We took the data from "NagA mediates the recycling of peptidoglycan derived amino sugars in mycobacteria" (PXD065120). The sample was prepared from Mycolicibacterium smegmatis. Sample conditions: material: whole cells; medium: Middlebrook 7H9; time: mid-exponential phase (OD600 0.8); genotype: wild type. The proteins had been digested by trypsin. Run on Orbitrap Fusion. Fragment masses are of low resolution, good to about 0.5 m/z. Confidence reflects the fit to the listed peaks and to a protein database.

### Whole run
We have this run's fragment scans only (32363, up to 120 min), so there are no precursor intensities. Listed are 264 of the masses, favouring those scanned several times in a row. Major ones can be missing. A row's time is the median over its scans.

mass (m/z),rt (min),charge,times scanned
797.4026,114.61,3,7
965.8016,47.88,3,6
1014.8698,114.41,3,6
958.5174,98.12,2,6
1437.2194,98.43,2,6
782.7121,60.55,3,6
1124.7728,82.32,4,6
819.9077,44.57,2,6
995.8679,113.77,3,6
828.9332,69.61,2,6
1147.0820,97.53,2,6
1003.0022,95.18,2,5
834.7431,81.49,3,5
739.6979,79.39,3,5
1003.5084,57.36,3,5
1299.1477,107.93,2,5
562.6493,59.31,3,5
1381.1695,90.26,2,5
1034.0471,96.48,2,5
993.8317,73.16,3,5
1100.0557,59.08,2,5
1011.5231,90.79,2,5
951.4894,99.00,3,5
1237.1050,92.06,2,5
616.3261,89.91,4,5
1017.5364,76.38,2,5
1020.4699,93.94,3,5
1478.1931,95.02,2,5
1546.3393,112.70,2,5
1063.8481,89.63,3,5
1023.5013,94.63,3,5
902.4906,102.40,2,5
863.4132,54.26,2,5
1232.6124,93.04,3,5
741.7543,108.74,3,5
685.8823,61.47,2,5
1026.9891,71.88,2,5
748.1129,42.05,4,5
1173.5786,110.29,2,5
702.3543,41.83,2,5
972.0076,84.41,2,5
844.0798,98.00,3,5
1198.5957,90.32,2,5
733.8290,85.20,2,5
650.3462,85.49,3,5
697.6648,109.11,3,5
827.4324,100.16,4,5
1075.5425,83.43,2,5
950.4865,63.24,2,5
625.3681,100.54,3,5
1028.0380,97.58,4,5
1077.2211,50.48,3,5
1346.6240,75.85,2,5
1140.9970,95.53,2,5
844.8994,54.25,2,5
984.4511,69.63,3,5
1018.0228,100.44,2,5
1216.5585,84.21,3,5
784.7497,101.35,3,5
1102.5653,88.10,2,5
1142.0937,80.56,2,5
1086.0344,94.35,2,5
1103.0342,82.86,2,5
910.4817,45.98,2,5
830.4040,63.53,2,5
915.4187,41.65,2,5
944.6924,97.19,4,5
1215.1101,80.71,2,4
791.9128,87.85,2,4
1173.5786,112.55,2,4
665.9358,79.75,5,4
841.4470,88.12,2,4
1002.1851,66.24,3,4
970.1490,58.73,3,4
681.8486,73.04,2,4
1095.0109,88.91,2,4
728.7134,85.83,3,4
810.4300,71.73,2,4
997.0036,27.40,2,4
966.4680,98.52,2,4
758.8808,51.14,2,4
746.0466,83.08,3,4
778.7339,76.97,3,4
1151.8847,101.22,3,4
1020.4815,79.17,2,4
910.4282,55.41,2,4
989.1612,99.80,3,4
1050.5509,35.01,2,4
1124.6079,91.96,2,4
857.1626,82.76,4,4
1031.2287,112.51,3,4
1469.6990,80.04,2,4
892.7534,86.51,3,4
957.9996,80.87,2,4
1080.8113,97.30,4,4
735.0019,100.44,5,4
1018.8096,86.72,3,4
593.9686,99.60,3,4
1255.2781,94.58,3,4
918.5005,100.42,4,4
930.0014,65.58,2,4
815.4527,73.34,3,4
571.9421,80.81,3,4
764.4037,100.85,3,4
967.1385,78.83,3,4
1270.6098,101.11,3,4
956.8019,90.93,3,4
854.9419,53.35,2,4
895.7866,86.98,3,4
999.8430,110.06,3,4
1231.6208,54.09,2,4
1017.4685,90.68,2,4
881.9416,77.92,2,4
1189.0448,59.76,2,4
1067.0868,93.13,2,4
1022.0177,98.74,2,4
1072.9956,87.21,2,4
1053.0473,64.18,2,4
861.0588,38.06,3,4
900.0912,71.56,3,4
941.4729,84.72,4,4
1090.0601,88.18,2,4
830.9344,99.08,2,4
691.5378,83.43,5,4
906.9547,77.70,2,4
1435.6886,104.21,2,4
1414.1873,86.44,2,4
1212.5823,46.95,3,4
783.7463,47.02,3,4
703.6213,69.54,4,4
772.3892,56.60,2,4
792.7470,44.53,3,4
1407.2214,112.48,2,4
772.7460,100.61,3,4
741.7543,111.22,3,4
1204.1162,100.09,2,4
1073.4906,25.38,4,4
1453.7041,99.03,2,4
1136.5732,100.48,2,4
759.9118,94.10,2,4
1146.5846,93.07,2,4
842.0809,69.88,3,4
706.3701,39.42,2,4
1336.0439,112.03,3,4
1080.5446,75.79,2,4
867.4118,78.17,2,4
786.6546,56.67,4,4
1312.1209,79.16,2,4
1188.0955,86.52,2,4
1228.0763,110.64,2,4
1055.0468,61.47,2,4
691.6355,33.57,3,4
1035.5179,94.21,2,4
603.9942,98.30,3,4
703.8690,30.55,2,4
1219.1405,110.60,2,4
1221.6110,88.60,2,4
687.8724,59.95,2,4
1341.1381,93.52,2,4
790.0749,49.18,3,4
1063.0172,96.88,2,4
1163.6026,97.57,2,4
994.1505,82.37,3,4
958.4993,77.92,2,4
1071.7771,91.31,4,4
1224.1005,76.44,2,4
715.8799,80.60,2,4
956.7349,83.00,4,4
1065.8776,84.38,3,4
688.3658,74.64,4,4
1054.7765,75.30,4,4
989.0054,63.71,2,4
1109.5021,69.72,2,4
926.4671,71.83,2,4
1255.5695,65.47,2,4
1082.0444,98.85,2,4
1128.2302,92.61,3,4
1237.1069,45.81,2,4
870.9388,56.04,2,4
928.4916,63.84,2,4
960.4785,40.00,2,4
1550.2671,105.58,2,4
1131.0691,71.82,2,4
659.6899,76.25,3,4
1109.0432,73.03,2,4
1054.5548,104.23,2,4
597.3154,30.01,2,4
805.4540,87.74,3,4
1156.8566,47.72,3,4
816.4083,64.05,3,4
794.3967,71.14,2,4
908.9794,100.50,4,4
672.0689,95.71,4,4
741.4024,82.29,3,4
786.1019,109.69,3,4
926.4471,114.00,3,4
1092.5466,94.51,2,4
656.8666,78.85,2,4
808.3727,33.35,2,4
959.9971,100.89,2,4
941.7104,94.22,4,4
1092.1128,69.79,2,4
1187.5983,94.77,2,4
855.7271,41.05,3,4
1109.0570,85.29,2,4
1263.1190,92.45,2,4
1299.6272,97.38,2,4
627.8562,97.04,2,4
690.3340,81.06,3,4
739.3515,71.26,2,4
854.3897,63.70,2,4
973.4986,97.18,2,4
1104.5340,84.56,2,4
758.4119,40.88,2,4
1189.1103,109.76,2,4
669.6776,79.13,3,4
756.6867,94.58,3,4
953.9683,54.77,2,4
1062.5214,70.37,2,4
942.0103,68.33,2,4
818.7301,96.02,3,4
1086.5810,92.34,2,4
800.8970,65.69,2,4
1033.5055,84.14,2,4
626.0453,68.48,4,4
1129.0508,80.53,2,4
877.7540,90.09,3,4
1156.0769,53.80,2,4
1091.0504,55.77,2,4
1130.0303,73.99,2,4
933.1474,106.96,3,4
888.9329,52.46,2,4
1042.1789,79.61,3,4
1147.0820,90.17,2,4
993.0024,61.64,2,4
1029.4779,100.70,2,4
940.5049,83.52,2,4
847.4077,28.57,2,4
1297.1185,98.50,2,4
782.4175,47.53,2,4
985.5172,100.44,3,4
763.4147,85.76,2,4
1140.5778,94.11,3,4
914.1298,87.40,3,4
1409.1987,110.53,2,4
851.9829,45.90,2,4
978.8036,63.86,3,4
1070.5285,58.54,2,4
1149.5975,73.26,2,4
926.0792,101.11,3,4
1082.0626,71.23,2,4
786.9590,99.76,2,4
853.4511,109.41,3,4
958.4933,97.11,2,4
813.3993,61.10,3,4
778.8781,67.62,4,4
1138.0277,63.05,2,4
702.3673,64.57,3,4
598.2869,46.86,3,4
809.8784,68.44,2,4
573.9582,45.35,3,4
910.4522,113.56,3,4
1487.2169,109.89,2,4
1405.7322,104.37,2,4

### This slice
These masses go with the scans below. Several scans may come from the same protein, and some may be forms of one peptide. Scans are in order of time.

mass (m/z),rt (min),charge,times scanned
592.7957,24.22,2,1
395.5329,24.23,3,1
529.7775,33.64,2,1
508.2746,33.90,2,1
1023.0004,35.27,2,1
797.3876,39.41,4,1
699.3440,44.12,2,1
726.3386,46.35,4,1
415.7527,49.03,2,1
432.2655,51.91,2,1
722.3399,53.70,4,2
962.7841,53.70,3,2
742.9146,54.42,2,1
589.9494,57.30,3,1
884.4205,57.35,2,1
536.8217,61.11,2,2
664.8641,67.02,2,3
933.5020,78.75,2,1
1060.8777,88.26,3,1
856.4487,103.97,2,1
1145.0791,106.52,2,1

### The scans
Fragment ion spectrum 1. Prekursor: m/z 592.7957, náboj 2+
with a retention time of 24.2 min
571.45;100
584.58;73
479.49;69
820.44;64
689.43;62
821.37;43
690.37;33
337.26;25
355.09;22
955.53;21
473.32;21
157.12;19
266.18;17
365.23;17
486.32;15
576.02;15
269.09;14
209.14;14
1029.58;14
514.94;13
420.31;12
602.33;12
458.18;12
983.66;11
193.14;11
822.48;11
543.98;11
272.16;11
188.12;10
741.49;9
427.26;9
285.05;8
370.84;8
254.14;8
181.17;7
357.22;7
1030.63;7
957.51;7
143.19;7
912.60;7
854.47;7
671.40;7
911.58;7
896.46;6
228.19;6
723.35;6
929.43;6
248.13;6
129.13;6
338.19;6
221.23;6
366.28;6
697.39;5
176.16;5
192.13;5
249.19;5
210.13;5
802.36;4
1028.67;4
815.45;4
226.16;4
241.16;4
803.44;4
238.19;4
Fragment assignments: y(4) 473.32; y(5) 602.33; y(6) 689.43; y(7) 820.44; y(8) 957.51; y(8)(2+) 479.49; y(9) 1028.67; y(9)(2+) 514.94; b(2) 157.12; b(3) 228.19; b(4) 365.23; b(9) 896.46; y(2)-NH3 272.16; y(6)-H2O 671.40; y(7)-H2O 802.36; a(2) 129.13; a(4) 337.26; b(4) M+1 366.28; y(6) M+1 690.37; y(7) M+1 821.37
Sequences that fit:
- VGAHMSEALNR, probability 99%

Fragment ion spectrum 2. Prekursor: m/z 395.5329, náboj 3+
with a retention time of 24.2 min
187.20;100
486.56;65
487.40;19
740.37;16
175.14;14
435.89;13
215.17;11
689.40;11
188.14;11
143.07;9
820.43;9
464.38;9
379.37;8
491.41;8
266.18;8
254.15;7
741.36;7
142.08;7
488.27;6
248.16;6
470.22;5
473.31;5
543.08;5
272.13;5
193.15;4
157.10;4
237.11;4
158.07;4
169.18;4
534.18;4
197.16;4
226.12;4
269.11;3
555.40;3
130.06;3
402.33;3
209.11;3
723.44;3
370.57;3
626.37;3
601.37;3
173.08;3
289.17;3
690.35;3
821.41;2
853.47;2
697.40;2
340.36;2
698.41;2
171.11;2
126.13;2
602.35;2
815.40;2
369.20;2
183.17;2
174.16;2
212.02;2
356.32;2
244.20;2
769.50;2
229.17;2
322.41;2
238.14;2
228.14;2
Same neutral mass as scan 1, at another charge and at about the same time. Shared peaks include scan 1's y(4), y(6) and y(7).
Fragment assignments: y(1) 175.14; y(2) 289.17; y(3) 402.33; y(4) 473.31; y(6) 689.40; y(7) 820.43; y(6) M+1 690.35; y(7) M+1 821.41
Sequences that fit:
- VGAHMSEALNR, probability 99%

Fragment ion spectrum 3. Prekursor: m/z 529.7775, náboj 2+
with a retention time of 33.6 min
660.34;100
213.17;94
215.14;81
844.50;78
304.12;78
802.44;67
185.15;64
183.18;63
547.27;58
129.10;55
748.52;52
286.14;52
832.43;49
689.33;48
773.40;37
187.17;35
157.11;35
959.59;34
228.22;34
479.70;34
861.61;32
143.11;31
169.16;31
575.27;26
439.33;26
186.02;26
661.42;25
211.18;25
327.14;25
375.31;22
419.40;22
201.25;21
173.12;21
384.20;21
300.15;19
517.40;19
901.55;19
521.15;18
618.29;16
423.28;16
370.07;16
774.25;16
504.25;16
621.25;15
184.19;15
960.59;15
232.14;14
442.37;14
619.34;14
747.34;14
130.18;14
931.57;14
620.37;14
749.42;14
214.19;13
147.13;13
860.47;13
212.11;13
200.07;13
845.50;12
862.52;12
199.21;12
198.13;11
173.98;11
Fragment assignments: y(2) 304.12; y(4) 547.27; y(5) 660.34; y(6) 773.40; y(7) 844.50; y(8) 959.59; b(2) 215.14; b(3) 286.14; y(1)-H2O 157.11; a(2) 187.17; y(5) M+1 661.42; y(6) M+1 774.25; y(7) M+1 845.50; y(8) M+1 960.59
Sequences that fit:
- VDALIQDER, probability 99%

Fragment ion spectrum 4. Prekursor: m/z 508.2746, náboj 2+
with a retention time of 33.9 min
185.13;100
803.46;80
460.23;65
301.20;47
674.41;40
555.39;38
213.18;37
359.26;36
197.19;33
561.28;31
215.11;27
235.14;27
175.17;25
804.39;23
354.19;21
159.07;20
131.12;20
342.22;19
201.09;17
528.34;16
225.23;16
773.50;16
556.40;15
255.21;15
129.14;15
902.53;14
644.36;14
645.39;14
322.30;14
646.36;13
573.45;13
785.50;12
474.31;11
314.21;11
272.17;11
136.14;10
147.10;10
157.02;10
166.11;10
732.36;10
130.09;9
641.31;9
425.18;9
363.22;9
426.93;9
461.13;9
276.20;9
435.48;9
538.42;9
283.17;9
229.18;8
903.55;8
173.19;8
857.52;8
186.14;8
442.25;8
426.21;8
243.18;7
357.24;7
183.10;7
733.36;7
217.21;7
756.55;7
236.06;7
Fragment assignments: y(1) 175.17; y(2) 272.17; y(3) 359.26; y(4) 474.31; y(5) 561.28; y(6) 674.41; y(7) 803.46; y(8) 902.53; b(2) 213.18; b(3) 342.22; y(2)-NH3 255.21; a(2) 185.13; a(3) 314.21; y(7) M+1 804.39; y(8) M+1 903.55
Sequences that fit:
- LVELSDSPR, probability 99%

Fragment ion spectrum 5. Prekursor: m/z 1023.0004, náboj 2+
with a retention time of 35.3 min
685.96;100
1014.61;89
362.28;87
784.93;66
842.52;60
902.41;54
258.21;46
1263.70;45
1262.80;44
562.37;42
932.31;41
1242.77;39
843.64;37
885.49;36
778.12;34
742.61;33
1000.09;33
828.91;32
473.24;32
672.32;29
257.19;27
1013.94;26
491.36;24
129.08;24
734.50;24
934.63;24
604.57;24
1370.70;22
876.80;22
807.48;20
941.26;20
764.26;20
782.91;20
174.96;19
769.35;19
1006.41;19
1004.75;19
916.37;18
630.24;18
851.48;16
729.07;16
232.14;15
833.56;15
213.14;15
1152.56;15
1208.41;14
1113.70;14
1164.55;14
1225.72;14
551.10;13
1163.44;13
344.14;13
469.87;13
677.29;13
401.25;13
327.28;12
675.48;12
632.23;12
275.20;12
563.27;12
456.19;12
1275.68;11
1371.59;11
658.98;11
Fragment assignments: y(2) 275.20; y(3) 362.28; y(4) 491.36; y(5) 562.37; y(6) 675.48; y(11) 1275.68; y(13)(2+) 784.93; b(7) 885.49; b(9) 1113.70; b(10) 1242.77; b(11) 1370.70; b(11)(2+) 685.96; b(12)(2+) 742.61; b(13)(2+) 778.12; b(14)(2+) 842.52; y(1)-H2O 129.08; y(2)-H2O 257.19; y(2)-NH3 258.21; b(10)-NH3 1225.72; precursor-H2O(2+) 1013.94; y(5) M+1 563.27; b(11) M+1 1371.59
Sequences that fit:
- YAIEHRDEVEQIAESQK, probability 99%

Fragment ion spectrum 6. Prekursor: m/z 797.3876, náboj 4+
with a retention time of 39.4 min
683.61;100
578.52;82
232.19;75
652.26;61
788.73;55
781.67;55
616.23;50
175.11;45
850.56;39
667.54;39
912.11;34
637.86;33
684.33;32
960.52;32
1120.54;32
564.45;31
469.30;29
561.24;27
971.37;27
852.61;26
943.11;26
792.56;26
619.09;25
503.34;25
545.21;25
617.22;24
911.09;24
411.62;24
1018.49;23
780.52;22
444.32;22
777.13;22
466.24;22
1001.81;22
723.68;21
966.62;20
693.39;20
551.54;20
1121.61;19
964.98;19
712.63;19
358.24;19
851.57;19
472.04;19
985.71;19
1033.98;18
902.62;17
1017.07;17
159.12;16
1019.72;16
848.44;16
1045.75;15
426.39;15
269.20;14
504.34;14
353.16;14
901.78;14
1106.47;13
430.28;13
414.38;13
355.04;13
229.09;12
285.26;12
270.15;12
Fragment assignments: y(1) 175.11; y(2) 232.19; y(4) 444.32; y(5) 545.21; y(6) 616.23; y(7)(2+) 358.24; y(8) 852.61; y(9) 966.62; y(11) 1120.54; y(19)(2+) 943.11; b(2) 285.26; b(3) 414.38; b(6) 850.56; b(8) 1018.49; b(9)(2+) 578.52; b(10)(2+) 652.26; b(13)(2+) 788.73; b(16)(2+) 911.09; b(17)(2+) 960.52; b(18)(2+) 1033.98; immonium W 159.12; y(6) M+1 617.22; b(6) M+1 851.57; y(11) M+1 1121.61
Sequences that fit:
- RKEHWLPAHFTGDSSAVM(ox)PGNHVATPDGR, probability 99%

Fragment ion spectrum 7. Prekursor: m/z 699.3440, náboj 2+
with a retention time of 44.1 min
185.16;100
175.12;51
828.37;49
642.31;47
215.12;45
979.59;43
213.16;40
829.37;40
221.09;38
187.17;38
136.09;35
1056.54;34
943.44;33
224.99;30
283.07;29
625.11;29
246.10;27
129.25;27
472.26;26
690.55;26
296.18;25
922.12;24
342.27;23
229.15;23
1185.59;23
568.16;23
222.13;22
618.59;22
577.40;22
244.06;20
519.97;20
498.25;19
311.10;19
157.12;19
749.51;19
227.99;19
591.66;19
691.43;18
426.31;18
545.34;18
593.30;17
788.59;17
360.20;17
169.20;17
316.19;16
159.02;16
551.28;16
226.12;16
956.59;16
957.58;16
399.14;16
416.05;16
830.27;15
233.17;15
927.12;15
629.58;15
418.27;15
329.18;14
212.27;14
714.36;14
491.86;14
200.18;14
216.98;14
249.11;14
Fragment assignments: y(1) 175.12; y(3) 399.14; y(5) 642.31; y(6) 828.37; y(7) 943.44; y(7)(2+) 472.26; y(8) 1056.54; y(9) 1185.59; y(9)(2+) 593.30; b(2) 213.16; b(3) 342.27; y(1)-H2O 157.12; a(2) 185.16; precursor-H2O(2+) 690.55; immonium W 159.02
Sequences that fit:
- IVELDWNESHR, probability 99%

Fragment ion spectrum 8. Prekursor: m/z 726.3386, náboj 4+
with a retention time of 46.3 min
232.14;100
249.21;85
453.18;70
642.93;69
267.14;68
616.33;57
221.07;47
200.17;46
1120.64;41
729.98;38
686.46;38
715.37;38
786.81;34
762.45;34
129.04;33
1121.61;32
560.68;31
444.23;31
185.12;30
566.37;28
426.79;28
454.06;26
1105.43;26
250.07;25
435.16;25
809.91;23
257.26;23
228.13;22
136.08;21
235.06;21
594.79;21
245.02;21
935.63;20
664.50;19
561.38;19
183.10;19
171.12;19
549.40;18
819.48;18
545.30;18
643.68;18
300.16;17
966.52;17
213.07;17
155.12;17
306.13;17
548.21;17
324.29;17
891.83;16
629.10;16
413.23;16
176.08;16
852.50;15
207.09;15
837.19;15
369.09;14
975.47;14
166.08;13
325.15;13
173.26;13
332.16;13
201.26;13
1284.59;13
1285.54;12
Relative to scan 6, the neutral mass is about 284.20 Da lighter. The peaks in common include scan 6's y(2), y(4), y(5), y(6), y(8) and y(9). Moved by the same mass, divided by the ion's charge: scan 6's b(6) to 566.37 (b(4) here), b(18)(2+) to 891.83 (b(16)(2+) here).
Fragment assignments: y(2) 232.14; y(4) 444.23; y(5) 545.30; y(6) 616.33; y(7) 715.37; y(8) 852.50; y(8)(2+) 426.79; y(9) 966.52; y(19)(3+) 629.10; b(2) 267.14; b(3) 453.18; b(4) 566.37; b(5)(2+) 332.16; b(16)(2+) 891.83; b(20)(3+) 729.98; b(22)(3+) 786.81; b(2)-H2O 249.21; b(3)-H2O 435.16; b(4)-H2O 548.21; b(9)(2+) or y(11)(2+) 560.68; y(11) or y(22)(2+) 1120.64; b(3) M+1 454.06
Sequences that fit:
- EHWLPAHFTGDSSAVM(ox)PGNHVATPDGR, probability 99%

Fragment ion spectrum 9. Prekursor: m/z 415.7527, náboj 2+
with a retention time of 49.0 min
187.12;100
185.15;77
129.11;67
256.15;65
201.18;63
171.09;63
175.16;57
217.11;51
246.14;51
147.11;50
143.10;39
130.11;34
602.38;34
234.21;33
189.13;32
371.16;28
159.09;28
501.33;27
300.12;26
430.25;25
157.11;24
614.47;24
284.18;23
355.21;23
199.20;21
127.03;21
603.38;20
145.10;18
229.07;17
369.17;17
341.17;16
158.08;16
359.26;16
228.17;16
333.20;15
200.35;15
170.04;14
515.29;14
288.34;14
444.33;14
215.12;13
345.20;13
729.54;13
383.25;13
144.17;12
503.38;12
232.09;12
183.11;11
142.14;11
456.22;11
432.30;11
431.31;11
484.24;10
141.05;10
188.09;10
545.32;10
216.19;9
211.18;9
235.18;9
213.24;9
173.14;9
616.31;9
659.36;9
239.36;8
Fragment assignments: y(1) 147.11; y(2) 246.14; y(3) 359.26; y(4) 430.25; y(5) 501.33; y(6) 614.47; y(7) 729.54; b(2) 217.11; y(1)-H2O 129.11; y(2)-H2O 228.17; a(2) 189.13
Sequences that fit:
- TDLAALVK, probability 99%

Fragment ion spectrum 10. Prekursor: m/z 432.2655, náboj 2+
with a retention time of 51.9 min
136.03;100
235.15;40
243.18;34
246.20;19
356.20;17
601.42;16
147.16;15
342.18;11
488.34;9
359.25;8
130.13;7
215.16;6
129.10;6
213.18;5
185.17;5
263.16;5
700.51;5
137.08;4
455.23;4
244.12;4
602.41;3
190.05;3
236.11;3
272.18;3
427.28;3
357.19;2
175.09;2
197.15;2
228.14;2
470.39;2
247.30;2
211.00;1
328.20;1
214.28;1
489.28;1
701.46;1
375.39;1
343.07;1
Fragment assignments: y(1) 147.16; y(2) 246.20; y(3) 359.25; y(4) 488.34; y(5) 601.42; y(6) 700.51; b(2) 263.16; y(1)-H2O 129.10; y(1)-NH3 130.13; a(2) 235.15; y(4) M+1 489.28; y(5) M+1 602.41; y(6) M+1 701.46
Sequences that fit:
- YVLEIVK, probability 99%

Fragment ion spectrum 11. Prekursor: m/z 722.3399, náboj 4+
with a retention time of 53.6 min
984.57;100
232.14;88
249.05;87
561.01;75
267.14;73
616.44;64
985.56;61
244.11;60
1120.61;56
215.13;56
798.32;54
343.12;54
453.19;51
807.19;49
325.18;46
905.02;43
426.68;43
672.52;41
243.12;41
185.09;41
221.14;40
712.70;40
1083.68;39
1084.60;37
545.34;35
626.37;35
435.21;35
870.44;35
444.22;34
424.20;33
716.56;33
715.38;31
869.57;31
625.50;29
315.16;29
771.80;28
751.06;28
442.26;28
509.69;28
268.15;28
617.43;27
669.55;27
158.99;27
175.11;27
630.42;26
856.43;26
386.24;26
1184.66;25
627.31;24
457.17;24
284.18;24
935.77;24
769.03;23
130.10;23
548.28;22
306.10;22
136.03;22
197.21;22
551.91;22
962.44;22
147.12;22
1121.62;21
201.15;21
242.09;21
Compared with scan 8, the neutral mass is about 15.99 Da lighter. The peaks in common include that scan's b(2), b(3), y(2), y(4), y(5), y(6) and y(7).
Fragment assignments: y(1) 175.11; y(2) 232.14; y(4) 444.22; y(5) 545.34; y(6) 616.44; y(7) 715.38; y(11) 1120.61; y(12)(2+) 626.37; y(16)(2+) 798.32; b(2) 267.14; b(3) 453.19; b(8)(2+) 509.69; b(14)(2+) 769.03; b(26)(3+) 905.02; b(3)-H2O 435.21; b(4)-H2O 548.28; immonium W 158.99; y(6) M+1 617.43; y(11) M+1 1121.62
Sequences that fit:
- EHWLPAHFTGDSSAVMPGNHVATPDGR, probability 99%

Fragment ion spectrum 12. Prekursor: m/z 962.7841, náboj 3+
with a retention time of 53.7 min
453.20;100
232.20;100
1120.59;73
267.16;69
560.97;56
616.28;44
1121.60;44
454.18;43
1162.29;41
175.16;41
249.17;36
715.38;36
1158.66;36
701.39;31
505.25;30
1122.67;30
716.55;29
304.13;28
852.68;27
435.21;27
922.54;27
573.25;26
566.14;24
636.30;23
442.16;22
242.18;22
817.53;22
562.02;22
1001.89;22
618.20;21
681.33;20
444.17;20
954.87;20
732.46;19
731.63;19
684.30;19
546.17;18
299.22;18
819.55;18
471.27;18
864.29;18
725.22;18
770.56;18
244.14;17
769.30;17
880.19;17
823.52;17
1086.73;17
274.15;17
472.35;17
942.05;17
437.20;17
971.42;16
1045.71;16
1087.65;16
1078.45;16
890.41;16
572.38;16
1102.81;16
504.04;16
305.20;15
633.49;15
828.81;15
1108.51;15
The same neutral mass as scan 11, in a different charge state and at about the same time. Recurring here: scan 11's b(2), b(3), y(1), y(2), y(4), y(6), y(7) and y(11).
Fragment assignments: y(1) 175.16; y(2) 232.20; y(4) 444.17; y(6) 616.28; y(7) 715.38; y(11) 1120.59; b(2) 267.16; b(3) 453.20; b(20)(2+) 1086.73; b(2)-H2O 249.17; b(3)-H2O 435.21; b(10)-H2O 1158.66; y(11) M+1 1121.60
Sequences that fit:
- EHWLPAHFTGDSSAVMPGNHVATPDGR, probability 90%

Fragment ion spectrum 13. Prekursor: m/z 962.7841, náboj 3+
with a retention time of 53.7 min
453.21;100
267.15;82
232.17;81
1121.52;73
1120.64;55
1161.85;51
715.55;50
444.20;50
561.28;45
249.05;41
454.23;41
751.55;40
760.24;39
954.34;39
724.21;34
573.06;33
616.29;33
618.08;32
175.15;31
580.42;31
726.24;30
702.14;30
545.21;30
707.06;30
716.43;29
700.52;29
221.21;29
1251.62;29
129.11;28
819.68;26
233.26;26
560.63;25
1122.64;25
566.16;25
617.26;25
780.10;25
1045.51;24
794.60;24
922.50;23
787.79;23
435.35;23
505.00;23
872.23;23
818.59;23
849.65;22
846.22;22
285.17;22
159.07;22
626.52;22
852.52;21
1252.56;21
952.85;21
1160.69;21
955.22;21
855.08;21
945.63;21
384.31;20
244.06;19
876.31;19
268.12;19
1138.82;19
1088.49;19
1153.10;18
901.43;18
Same precursor as scan 12 and at about the same time. Shared peaks include scan 12's b(2), b(3), y(1), y(2), y(4), y(6), y(7) and y(11).
Fragment assignments: y(1) 175.15; y(2) 232.17; y(4) 444.20; y(5) 545.21; y(6) 616.29; y(7) 715.55; y(8) 852.52; y(11) 1120.64; y(12) 1251.62; y(12)(2+) 626.52; b(2) 267.15; b(3) 453.21; b(4) 566.16; b(15)(2+) 818.59; immonium W 159.07; b(3) M+1 454.23; y(7) M+1 716.43; y(12) M+1 1252.56
Sequences that fit:
- EHWLPAHFTGDSSAVMPGNHVATPDGR, probability 99%

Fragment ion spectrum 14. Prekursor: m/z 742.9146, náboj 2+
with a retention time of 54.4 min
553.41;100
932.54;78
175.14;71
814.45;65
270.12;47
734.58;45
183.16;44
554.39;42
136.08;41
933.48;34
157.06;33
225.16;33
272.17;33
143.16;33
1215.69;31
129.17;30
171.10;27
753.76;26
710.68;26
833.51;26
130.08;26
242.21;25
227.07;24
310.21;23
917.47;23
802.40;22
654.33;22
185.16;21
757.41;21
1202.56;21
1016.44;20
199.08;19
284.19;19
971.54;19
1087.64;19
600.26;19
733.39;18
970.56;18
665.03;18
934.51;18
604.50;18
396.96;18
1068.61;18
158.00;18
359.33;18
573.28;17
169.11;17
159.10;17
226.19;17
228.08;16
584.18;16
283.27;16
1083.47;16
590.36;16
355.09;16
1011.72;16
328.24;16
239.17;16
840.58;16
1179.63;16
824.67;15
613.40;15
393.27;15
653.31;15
Fragment assignments: y(1) 175.14; y(7) 833.51; y(8) 932.54; y(11) 1215.69; y(12)(2+) 665.03; b(2) 270.12; b(5) 553.41; b(9) 1011.72; b(10) 1068.61; y(1)-H2O 157.06; a(1) 129.17; a(2) 242.21; immonium Y 136.08; b(5) M+1 554.39; y(8) M+1 933.48
Sequences that fit:
- RLPADVPVYGLER, probability 99%

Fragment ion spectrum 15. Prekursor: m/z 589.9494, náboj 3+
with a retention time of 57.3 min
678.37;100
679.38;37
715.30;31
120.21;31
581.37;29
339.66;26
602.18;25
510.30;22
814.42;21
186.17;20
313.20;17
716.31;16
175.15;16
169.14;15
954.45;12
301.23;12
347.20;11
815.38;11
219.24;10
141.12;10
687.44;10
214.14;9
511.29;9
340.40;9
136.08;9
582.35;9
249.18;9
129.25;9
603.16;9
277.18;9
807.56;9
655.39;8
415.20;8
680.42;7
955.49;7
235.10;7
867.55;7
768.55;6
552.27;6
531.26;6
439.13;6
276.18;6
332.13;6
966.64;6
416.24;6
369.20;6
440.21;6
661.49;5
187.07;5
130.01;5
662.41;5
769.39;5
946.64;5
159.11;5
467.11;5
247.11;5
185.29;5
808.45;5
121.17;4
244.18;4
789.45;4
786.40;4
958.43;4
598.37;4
Fragment assignments: y(1) 175.15; y(2) 276.18; y(3) 347.20; y(4) 510.30; y(5) 581.37; y(6) 678.37; y(6)(2+) 339.66; y(7) 807.56; y(8) 954.45; b(2) 301.23; b(4) 531.26; b(5) 602.18; b(6) 715.30; b(7) 814.42; y(7)-H2O 789.45; immonium F 120.21; immonium Y 136.08; y(4) M+1 511.29; y(5) M+1 582.35; b(5) M+1 603.16; y(6) M+1 679.38; b(6) M+1 716.31; y(7) M+1 808.45; b(7) M+1 815.38; y(8) M+1 955.49
Sequences that fit:
- YHDDAIVFEPAYATR, probability 99%

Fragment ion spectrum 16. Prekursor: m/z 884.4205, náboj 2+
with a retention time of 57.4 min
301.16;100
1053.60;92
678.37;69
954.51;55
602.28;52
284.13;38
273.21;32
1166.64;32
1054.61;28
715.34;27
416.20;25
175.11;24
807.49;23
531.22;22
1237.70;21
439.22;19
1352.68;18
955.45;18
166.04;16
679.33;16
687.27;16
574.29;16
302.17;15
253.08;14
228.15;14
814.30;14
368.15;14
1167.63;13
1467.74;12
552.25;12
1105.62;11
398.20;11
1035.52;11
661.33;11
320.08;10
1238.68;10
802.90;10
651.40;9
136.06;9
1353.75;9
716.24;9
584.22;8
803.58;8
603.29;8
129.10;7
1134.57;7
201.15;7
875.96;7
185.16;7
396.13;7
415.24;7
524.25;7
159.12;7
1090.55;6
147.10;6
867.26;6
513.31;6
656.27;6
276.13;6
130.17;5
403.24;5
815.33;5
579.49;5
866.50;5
The same neutral mass as scan 15, in a different charge state and at about the same time. Shared peaks include that scan's b(5), b(6), b(7), y(1), y(2), y(6), y(7) and y(8).
Fragment assignments: y(1) 175.11; y(2) 276.13; y(6) 678.37; y(7) 807.49; y(8) 954.51; y(9) 1053.60; y(10) 1166.64; y(11) 1237.70; y(12) 1352.68; y(13) 1467.74; y(14)(2+) 802.90; b(2) 301.16; b(3) 416.20; b(4) 531.22; b(5) 602.28; b(6) 715.34; b(7) 814.30; b(9) 1090.55; y(6)-NH3 661.33; y(9)-H2O 1035.52; b(3)-H2O 398.20; b(4)-H2O 513.31; b(5)-H2O 584.22; a(2) 273.21; a(5) 574.29; a(6) 687.27; b(5) M+1 603.29; y(6) M+1 679.33; b(6) M+1 716.24; b(7) M+1 815.33; y(8) M+1 955.45; y(9) M+1 1054.61; y(10) M+1 1167.63; y(11) M+1 1238.68; y(12) M+1 1353.75
Sequences that fit:
- YHDDAIVFEPAYATR, probability 99%

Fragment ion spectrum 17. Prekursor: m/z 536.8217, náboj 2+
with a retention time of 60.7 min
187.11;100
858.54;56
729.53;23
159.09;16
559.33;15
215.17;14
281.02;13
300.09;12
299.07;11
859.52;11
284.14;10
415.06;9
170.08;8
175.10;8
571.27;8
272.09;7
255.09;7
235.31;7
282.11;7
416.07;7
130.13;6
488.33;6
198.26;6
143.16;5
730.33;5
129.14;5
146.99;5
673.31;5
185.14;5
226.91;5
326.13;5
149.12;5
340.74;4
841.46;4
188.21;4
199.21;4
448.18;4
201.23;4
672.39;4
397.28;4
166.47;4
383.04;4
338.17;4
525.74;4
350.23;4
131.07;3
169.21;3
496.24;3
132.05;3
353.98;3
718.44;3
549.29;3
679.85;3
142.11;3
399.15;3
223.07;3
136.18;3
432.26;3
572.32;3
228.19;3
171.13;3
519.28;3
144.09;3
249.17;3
Fragment assignments: y(1) 175.10; y(4) 488.33; y(5) 559.33; y(6) 672.39; y(7) 729.53; y(8) 858.54; b(2) 215.17; y(8)-NH3 841.46; b(3)-H2O 326.13; b(5)-H2O 496.24; a(2) 187.11; y(8) M+1 859.52
Sequences that fit:
- TIEGLATIVR, probability 99%

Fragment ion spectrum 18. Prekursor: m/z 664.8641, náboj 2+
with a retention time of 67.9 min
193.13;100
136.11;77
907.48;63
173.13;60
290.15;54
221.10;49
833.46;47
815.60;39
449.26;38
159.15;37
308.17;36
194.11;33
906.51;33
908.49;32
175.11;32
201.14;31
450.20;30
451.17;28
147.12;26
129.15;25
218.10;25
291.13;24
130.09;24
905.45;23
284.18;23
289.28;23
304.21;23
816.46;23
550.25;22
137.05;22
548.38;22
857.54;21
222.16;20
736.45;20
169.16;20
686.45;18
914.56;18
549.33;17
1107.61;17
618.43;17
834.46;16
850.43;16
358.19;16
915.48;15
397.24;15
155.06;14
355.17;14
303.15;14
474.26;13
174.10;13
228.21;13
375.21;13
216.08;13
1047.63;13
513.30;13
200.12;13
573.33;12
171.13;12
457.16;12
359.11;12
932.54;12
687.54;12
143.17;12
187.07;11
Relative to scan 14, this peptide measures about 156.10 Da lighter. Shared peaks include that scan's y(1), y(7) and y(8). Shifted by that mass: scan 14's b(5) to 397.24 (b(4) here).
Fragment assignments: y(1) 175.11; y(2) 304.21; y(4) 474.26; y(6) 736.45; y(7) 833.46; y(8) 932.54; y(9) 1047.63; b(4) 397.24; y(4)-NH3 457.16; y(8)-H2O 914.56; b(2)-H2O 193.13; immonium Y 136.11; y(7) M+1 834.46
Sequences that fit:
- LPADVPVYGLER, probability 98%

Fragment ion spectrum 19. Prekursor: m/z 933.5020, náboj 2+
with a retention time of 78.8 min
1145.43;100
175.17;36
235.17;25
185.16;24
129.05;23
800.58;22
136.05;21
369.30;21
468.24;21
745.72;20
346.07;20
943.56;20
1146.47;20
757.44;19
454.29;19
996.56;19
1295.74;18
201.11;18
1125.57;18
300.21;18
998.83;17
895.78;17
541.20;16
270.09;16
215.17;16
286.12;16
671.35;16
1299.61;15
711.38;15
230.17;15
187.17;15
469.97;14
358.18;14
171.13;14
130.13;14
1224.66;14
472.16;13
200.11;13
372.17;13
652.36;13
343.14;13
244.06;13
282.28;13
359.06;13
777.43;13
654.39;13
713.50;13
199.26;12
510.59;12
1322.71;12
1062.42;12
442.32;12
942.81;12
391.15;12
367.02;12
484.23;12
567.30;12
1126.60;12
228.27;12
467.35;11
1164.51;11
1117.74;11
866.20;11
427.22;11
Fragment assignments: y(1) 175.17; y(3) 369.30; y(4) 468.24; y(6) 654.39; y(7) 711.38; y(9) 895.78; y(11) 1125.57; y(12) 1224.66; y(13) 1295.74; b(4) 442.32; a(2) 185.16; a(3) 286.12; a(7) 713.50; y(11) M+1 1126.60
Sequences that fit:
- VLTQEAVTEALGADVPPR, probability 95%

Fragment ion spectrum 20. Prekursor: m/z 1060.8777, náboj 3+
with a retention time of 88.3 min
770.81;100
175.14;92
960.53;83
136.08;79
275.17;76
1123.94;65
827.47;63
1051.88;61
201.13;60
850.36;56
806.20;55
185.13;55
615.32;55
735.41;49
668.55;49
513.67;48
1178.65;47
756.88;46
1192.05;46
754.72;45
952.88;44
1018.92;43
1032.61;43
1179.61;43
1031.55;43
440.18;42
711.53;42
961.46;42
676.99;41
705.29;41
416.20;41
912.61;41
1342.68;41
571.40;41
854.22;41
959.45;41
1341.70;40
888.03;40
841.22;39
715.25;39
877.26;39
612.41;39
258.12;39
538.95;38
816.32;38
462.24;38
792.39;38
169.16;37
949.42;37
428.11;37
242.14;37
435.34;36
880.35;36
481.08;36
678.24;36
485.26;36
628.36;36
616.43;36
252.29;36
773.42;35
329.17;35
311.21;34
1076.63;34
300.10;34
Fragment assignments: y(1) 175.14; y(4) 462.24; y(10) 960.53; y(11) 1031.55; y(12) 1178.65; y(13) 1341.70; b(2) 275.17; b(6) 628.36; b(9)(2+) 435.34; b(17)(2+) 806.20; b(19)(2+) 877.26; immonium Y 136.08; y(10) M+1 961.46; y(12) M+1 1179.61; y(13) M+1 1342.68
Sequences that fit:
- HHGAKPAAVVGQSLGEAAASYFAGGLSLADATR, probability 99%

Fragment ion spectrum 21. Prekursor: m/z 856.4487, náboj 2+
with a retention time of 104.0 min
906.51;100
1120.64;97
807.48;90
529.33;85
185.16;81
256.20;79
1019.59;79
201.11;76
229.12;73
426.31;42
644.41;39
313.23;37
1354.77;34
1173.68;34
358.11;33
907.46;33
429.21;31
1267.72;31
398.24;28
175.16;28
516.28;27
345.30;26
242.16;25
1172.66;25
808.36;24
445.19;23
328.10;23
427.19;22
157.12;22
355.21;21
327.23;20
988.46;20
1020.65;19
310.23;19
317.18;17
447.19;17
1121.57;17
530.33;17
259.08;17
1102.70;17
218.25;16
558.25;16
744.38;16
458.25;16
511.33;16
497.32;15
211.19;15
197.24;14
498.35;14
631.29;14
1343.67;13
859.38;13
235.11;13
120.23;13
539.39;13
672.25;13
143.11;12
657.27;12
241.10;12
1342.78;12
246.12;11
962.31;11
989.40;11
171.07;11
Fragment assignments: y(1) 175.16; y(2) 246.12; y(3) 345.30; y(4) 458.25; y(5) 529.33; y(6) 644.41; y(7) 807.48; y(8) 906.51; y(9) 1019.59; y(10) 1120.64; y(11) 1267.72; y(12) 1354.77; b(2) 229.12; b(3) 358.11; b(4) 445.19; y(1)-H2O 157.12; y(3)-H2O 327.23; y(5)-H2O 511.33; b(2)-H2O 211.19; a(2) 201.11; immonium F 120.23; y(5) M+1 530.33; y(7) M+1 808.36; y(8) M+1 907.46; y(9) M+1 1020.65; y(10) M+1 1121.57
Sequences that fit:
- VEESFTLVYDAIVAR, probability 99%

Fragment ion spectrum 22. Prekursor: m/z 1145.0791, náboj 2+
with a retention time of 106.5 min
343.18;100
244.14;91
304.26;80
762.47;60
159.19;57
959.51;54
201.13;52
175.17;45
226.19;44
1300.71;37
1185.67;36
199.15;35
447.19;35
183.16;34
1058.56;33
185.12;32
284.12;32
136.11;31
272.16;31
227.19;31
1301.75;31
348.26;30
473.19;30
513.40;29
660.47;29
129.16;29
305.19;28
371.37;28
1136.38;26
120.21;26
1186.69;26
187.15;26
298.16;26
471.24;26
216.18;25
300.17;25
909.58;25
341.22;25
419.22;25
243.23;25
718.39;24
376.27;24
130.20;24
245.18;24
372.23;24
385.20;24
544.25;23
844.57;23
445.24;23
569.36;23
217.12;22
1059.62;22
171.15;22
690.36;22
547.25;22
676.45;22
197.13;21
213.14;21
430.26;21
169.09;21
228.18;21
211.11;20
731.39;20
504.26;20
Compared with scan 3, this peptide measures about 1230.60 Da heavier. The peaks in common include that scan's y(2), y(4), y(5), y(7) and y(8).
Fragment assignments: y(1) 175.17; y(2) 304.26; y(3) 419.22; y(4) 547.25; y(5) 660.47; y(7) 844.57; y(8) 959.51; y(9) 1058.56; y(10) 1186.69; y(11) 1300.71; b(2) 244.14; b(3) 343.18; b(6) 690.36; b(2)-H2O 226.19; b(4)-NH3 473.19; b(5)-NH3 544.25; a(2) 216.18; precursor-H2O(2+) 1136.38; immonium F 120.21; immonium W 159.19; y(9) M+1 1059.62; y(11) M+1 1301.75
Sequences that fit:
- NEVFAEWINKVDALIQDER, probability 99%

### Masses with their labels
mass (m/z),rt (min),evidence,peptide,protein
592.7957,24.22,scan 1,VGAHMSEALNR,pks13
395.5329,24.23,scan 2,VGAHMSEALNR,pks13
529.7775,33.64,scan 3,VDALIQDER,pks13
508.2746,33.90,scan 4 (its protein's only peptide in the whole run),LVELSDSPR,"Transcriptional regulator, GntR family (I7G059) (rests on one peptide)"
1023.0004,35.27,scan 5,YAIEHRDEVEQIAESQK,pks13
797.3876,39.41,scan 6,RKEHWLPAHFTGDSSAVM(ox)PGNHVATPDGR,pks13
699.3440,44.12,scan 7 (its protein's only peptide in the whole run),IVELDWNESHR,Zn-dependent hydrolase of the beta-lactamase fold-like protein (I7FSV3) (rests on one peptide)
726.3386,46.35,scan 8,EHWLPAHFTGDSSAVM(ox)PGNHVATPDGR,pks13
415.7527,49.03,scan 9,TDLAALVK,pks13
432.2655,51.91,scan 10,YVLEIVK,pks13
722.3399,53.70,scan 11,EHWLPAHFTGDSSAVMPGNHVATPDGR,pks13
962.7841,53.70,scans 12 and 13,EHWLPAHFTGDSSAVMPGNHVATPDGR,pks13
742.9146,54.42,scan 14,RLPADVPVYGLER,pks13
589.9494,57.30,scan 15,YHDDAIVFEPAYATR,pks13
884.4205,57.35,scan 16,YHDDAIVFEPAYATR,pks13
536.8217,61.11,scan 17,TIEGLATIVR,pks13
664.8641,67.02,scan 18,LPADVPVYGLER,pks13
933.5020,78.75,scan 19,VLTQEAVTEALGADVPPR,pks13
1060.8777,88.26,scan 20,HHGAKPAAVVGQSLGEAAASYFAGGLSLADATR,pks13
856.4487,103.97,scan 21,VEESFTLVYDAIVAR,pks13
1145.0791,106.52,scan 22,NEVFAEWINKVDALIQDER,pks13

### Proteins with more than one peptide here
- Scans 1, 2, 3, 5, 6, 8, 9, 10, 11, 12, 13, 14, 15, 16, 17, 18, 19, 20, 21 and 22: 15 peptides of Polyketide synthase PKS13 (pks13, I7FMV0). These scans cover residues 749-767, 811-843, 1090-1118, 1129-1136, 1182-1196, 1334-1350, 1468-1485, 1544-1553, 1599-1611, 1721-1727, 1771-1785 and 1819-1829 of its 1841 residues.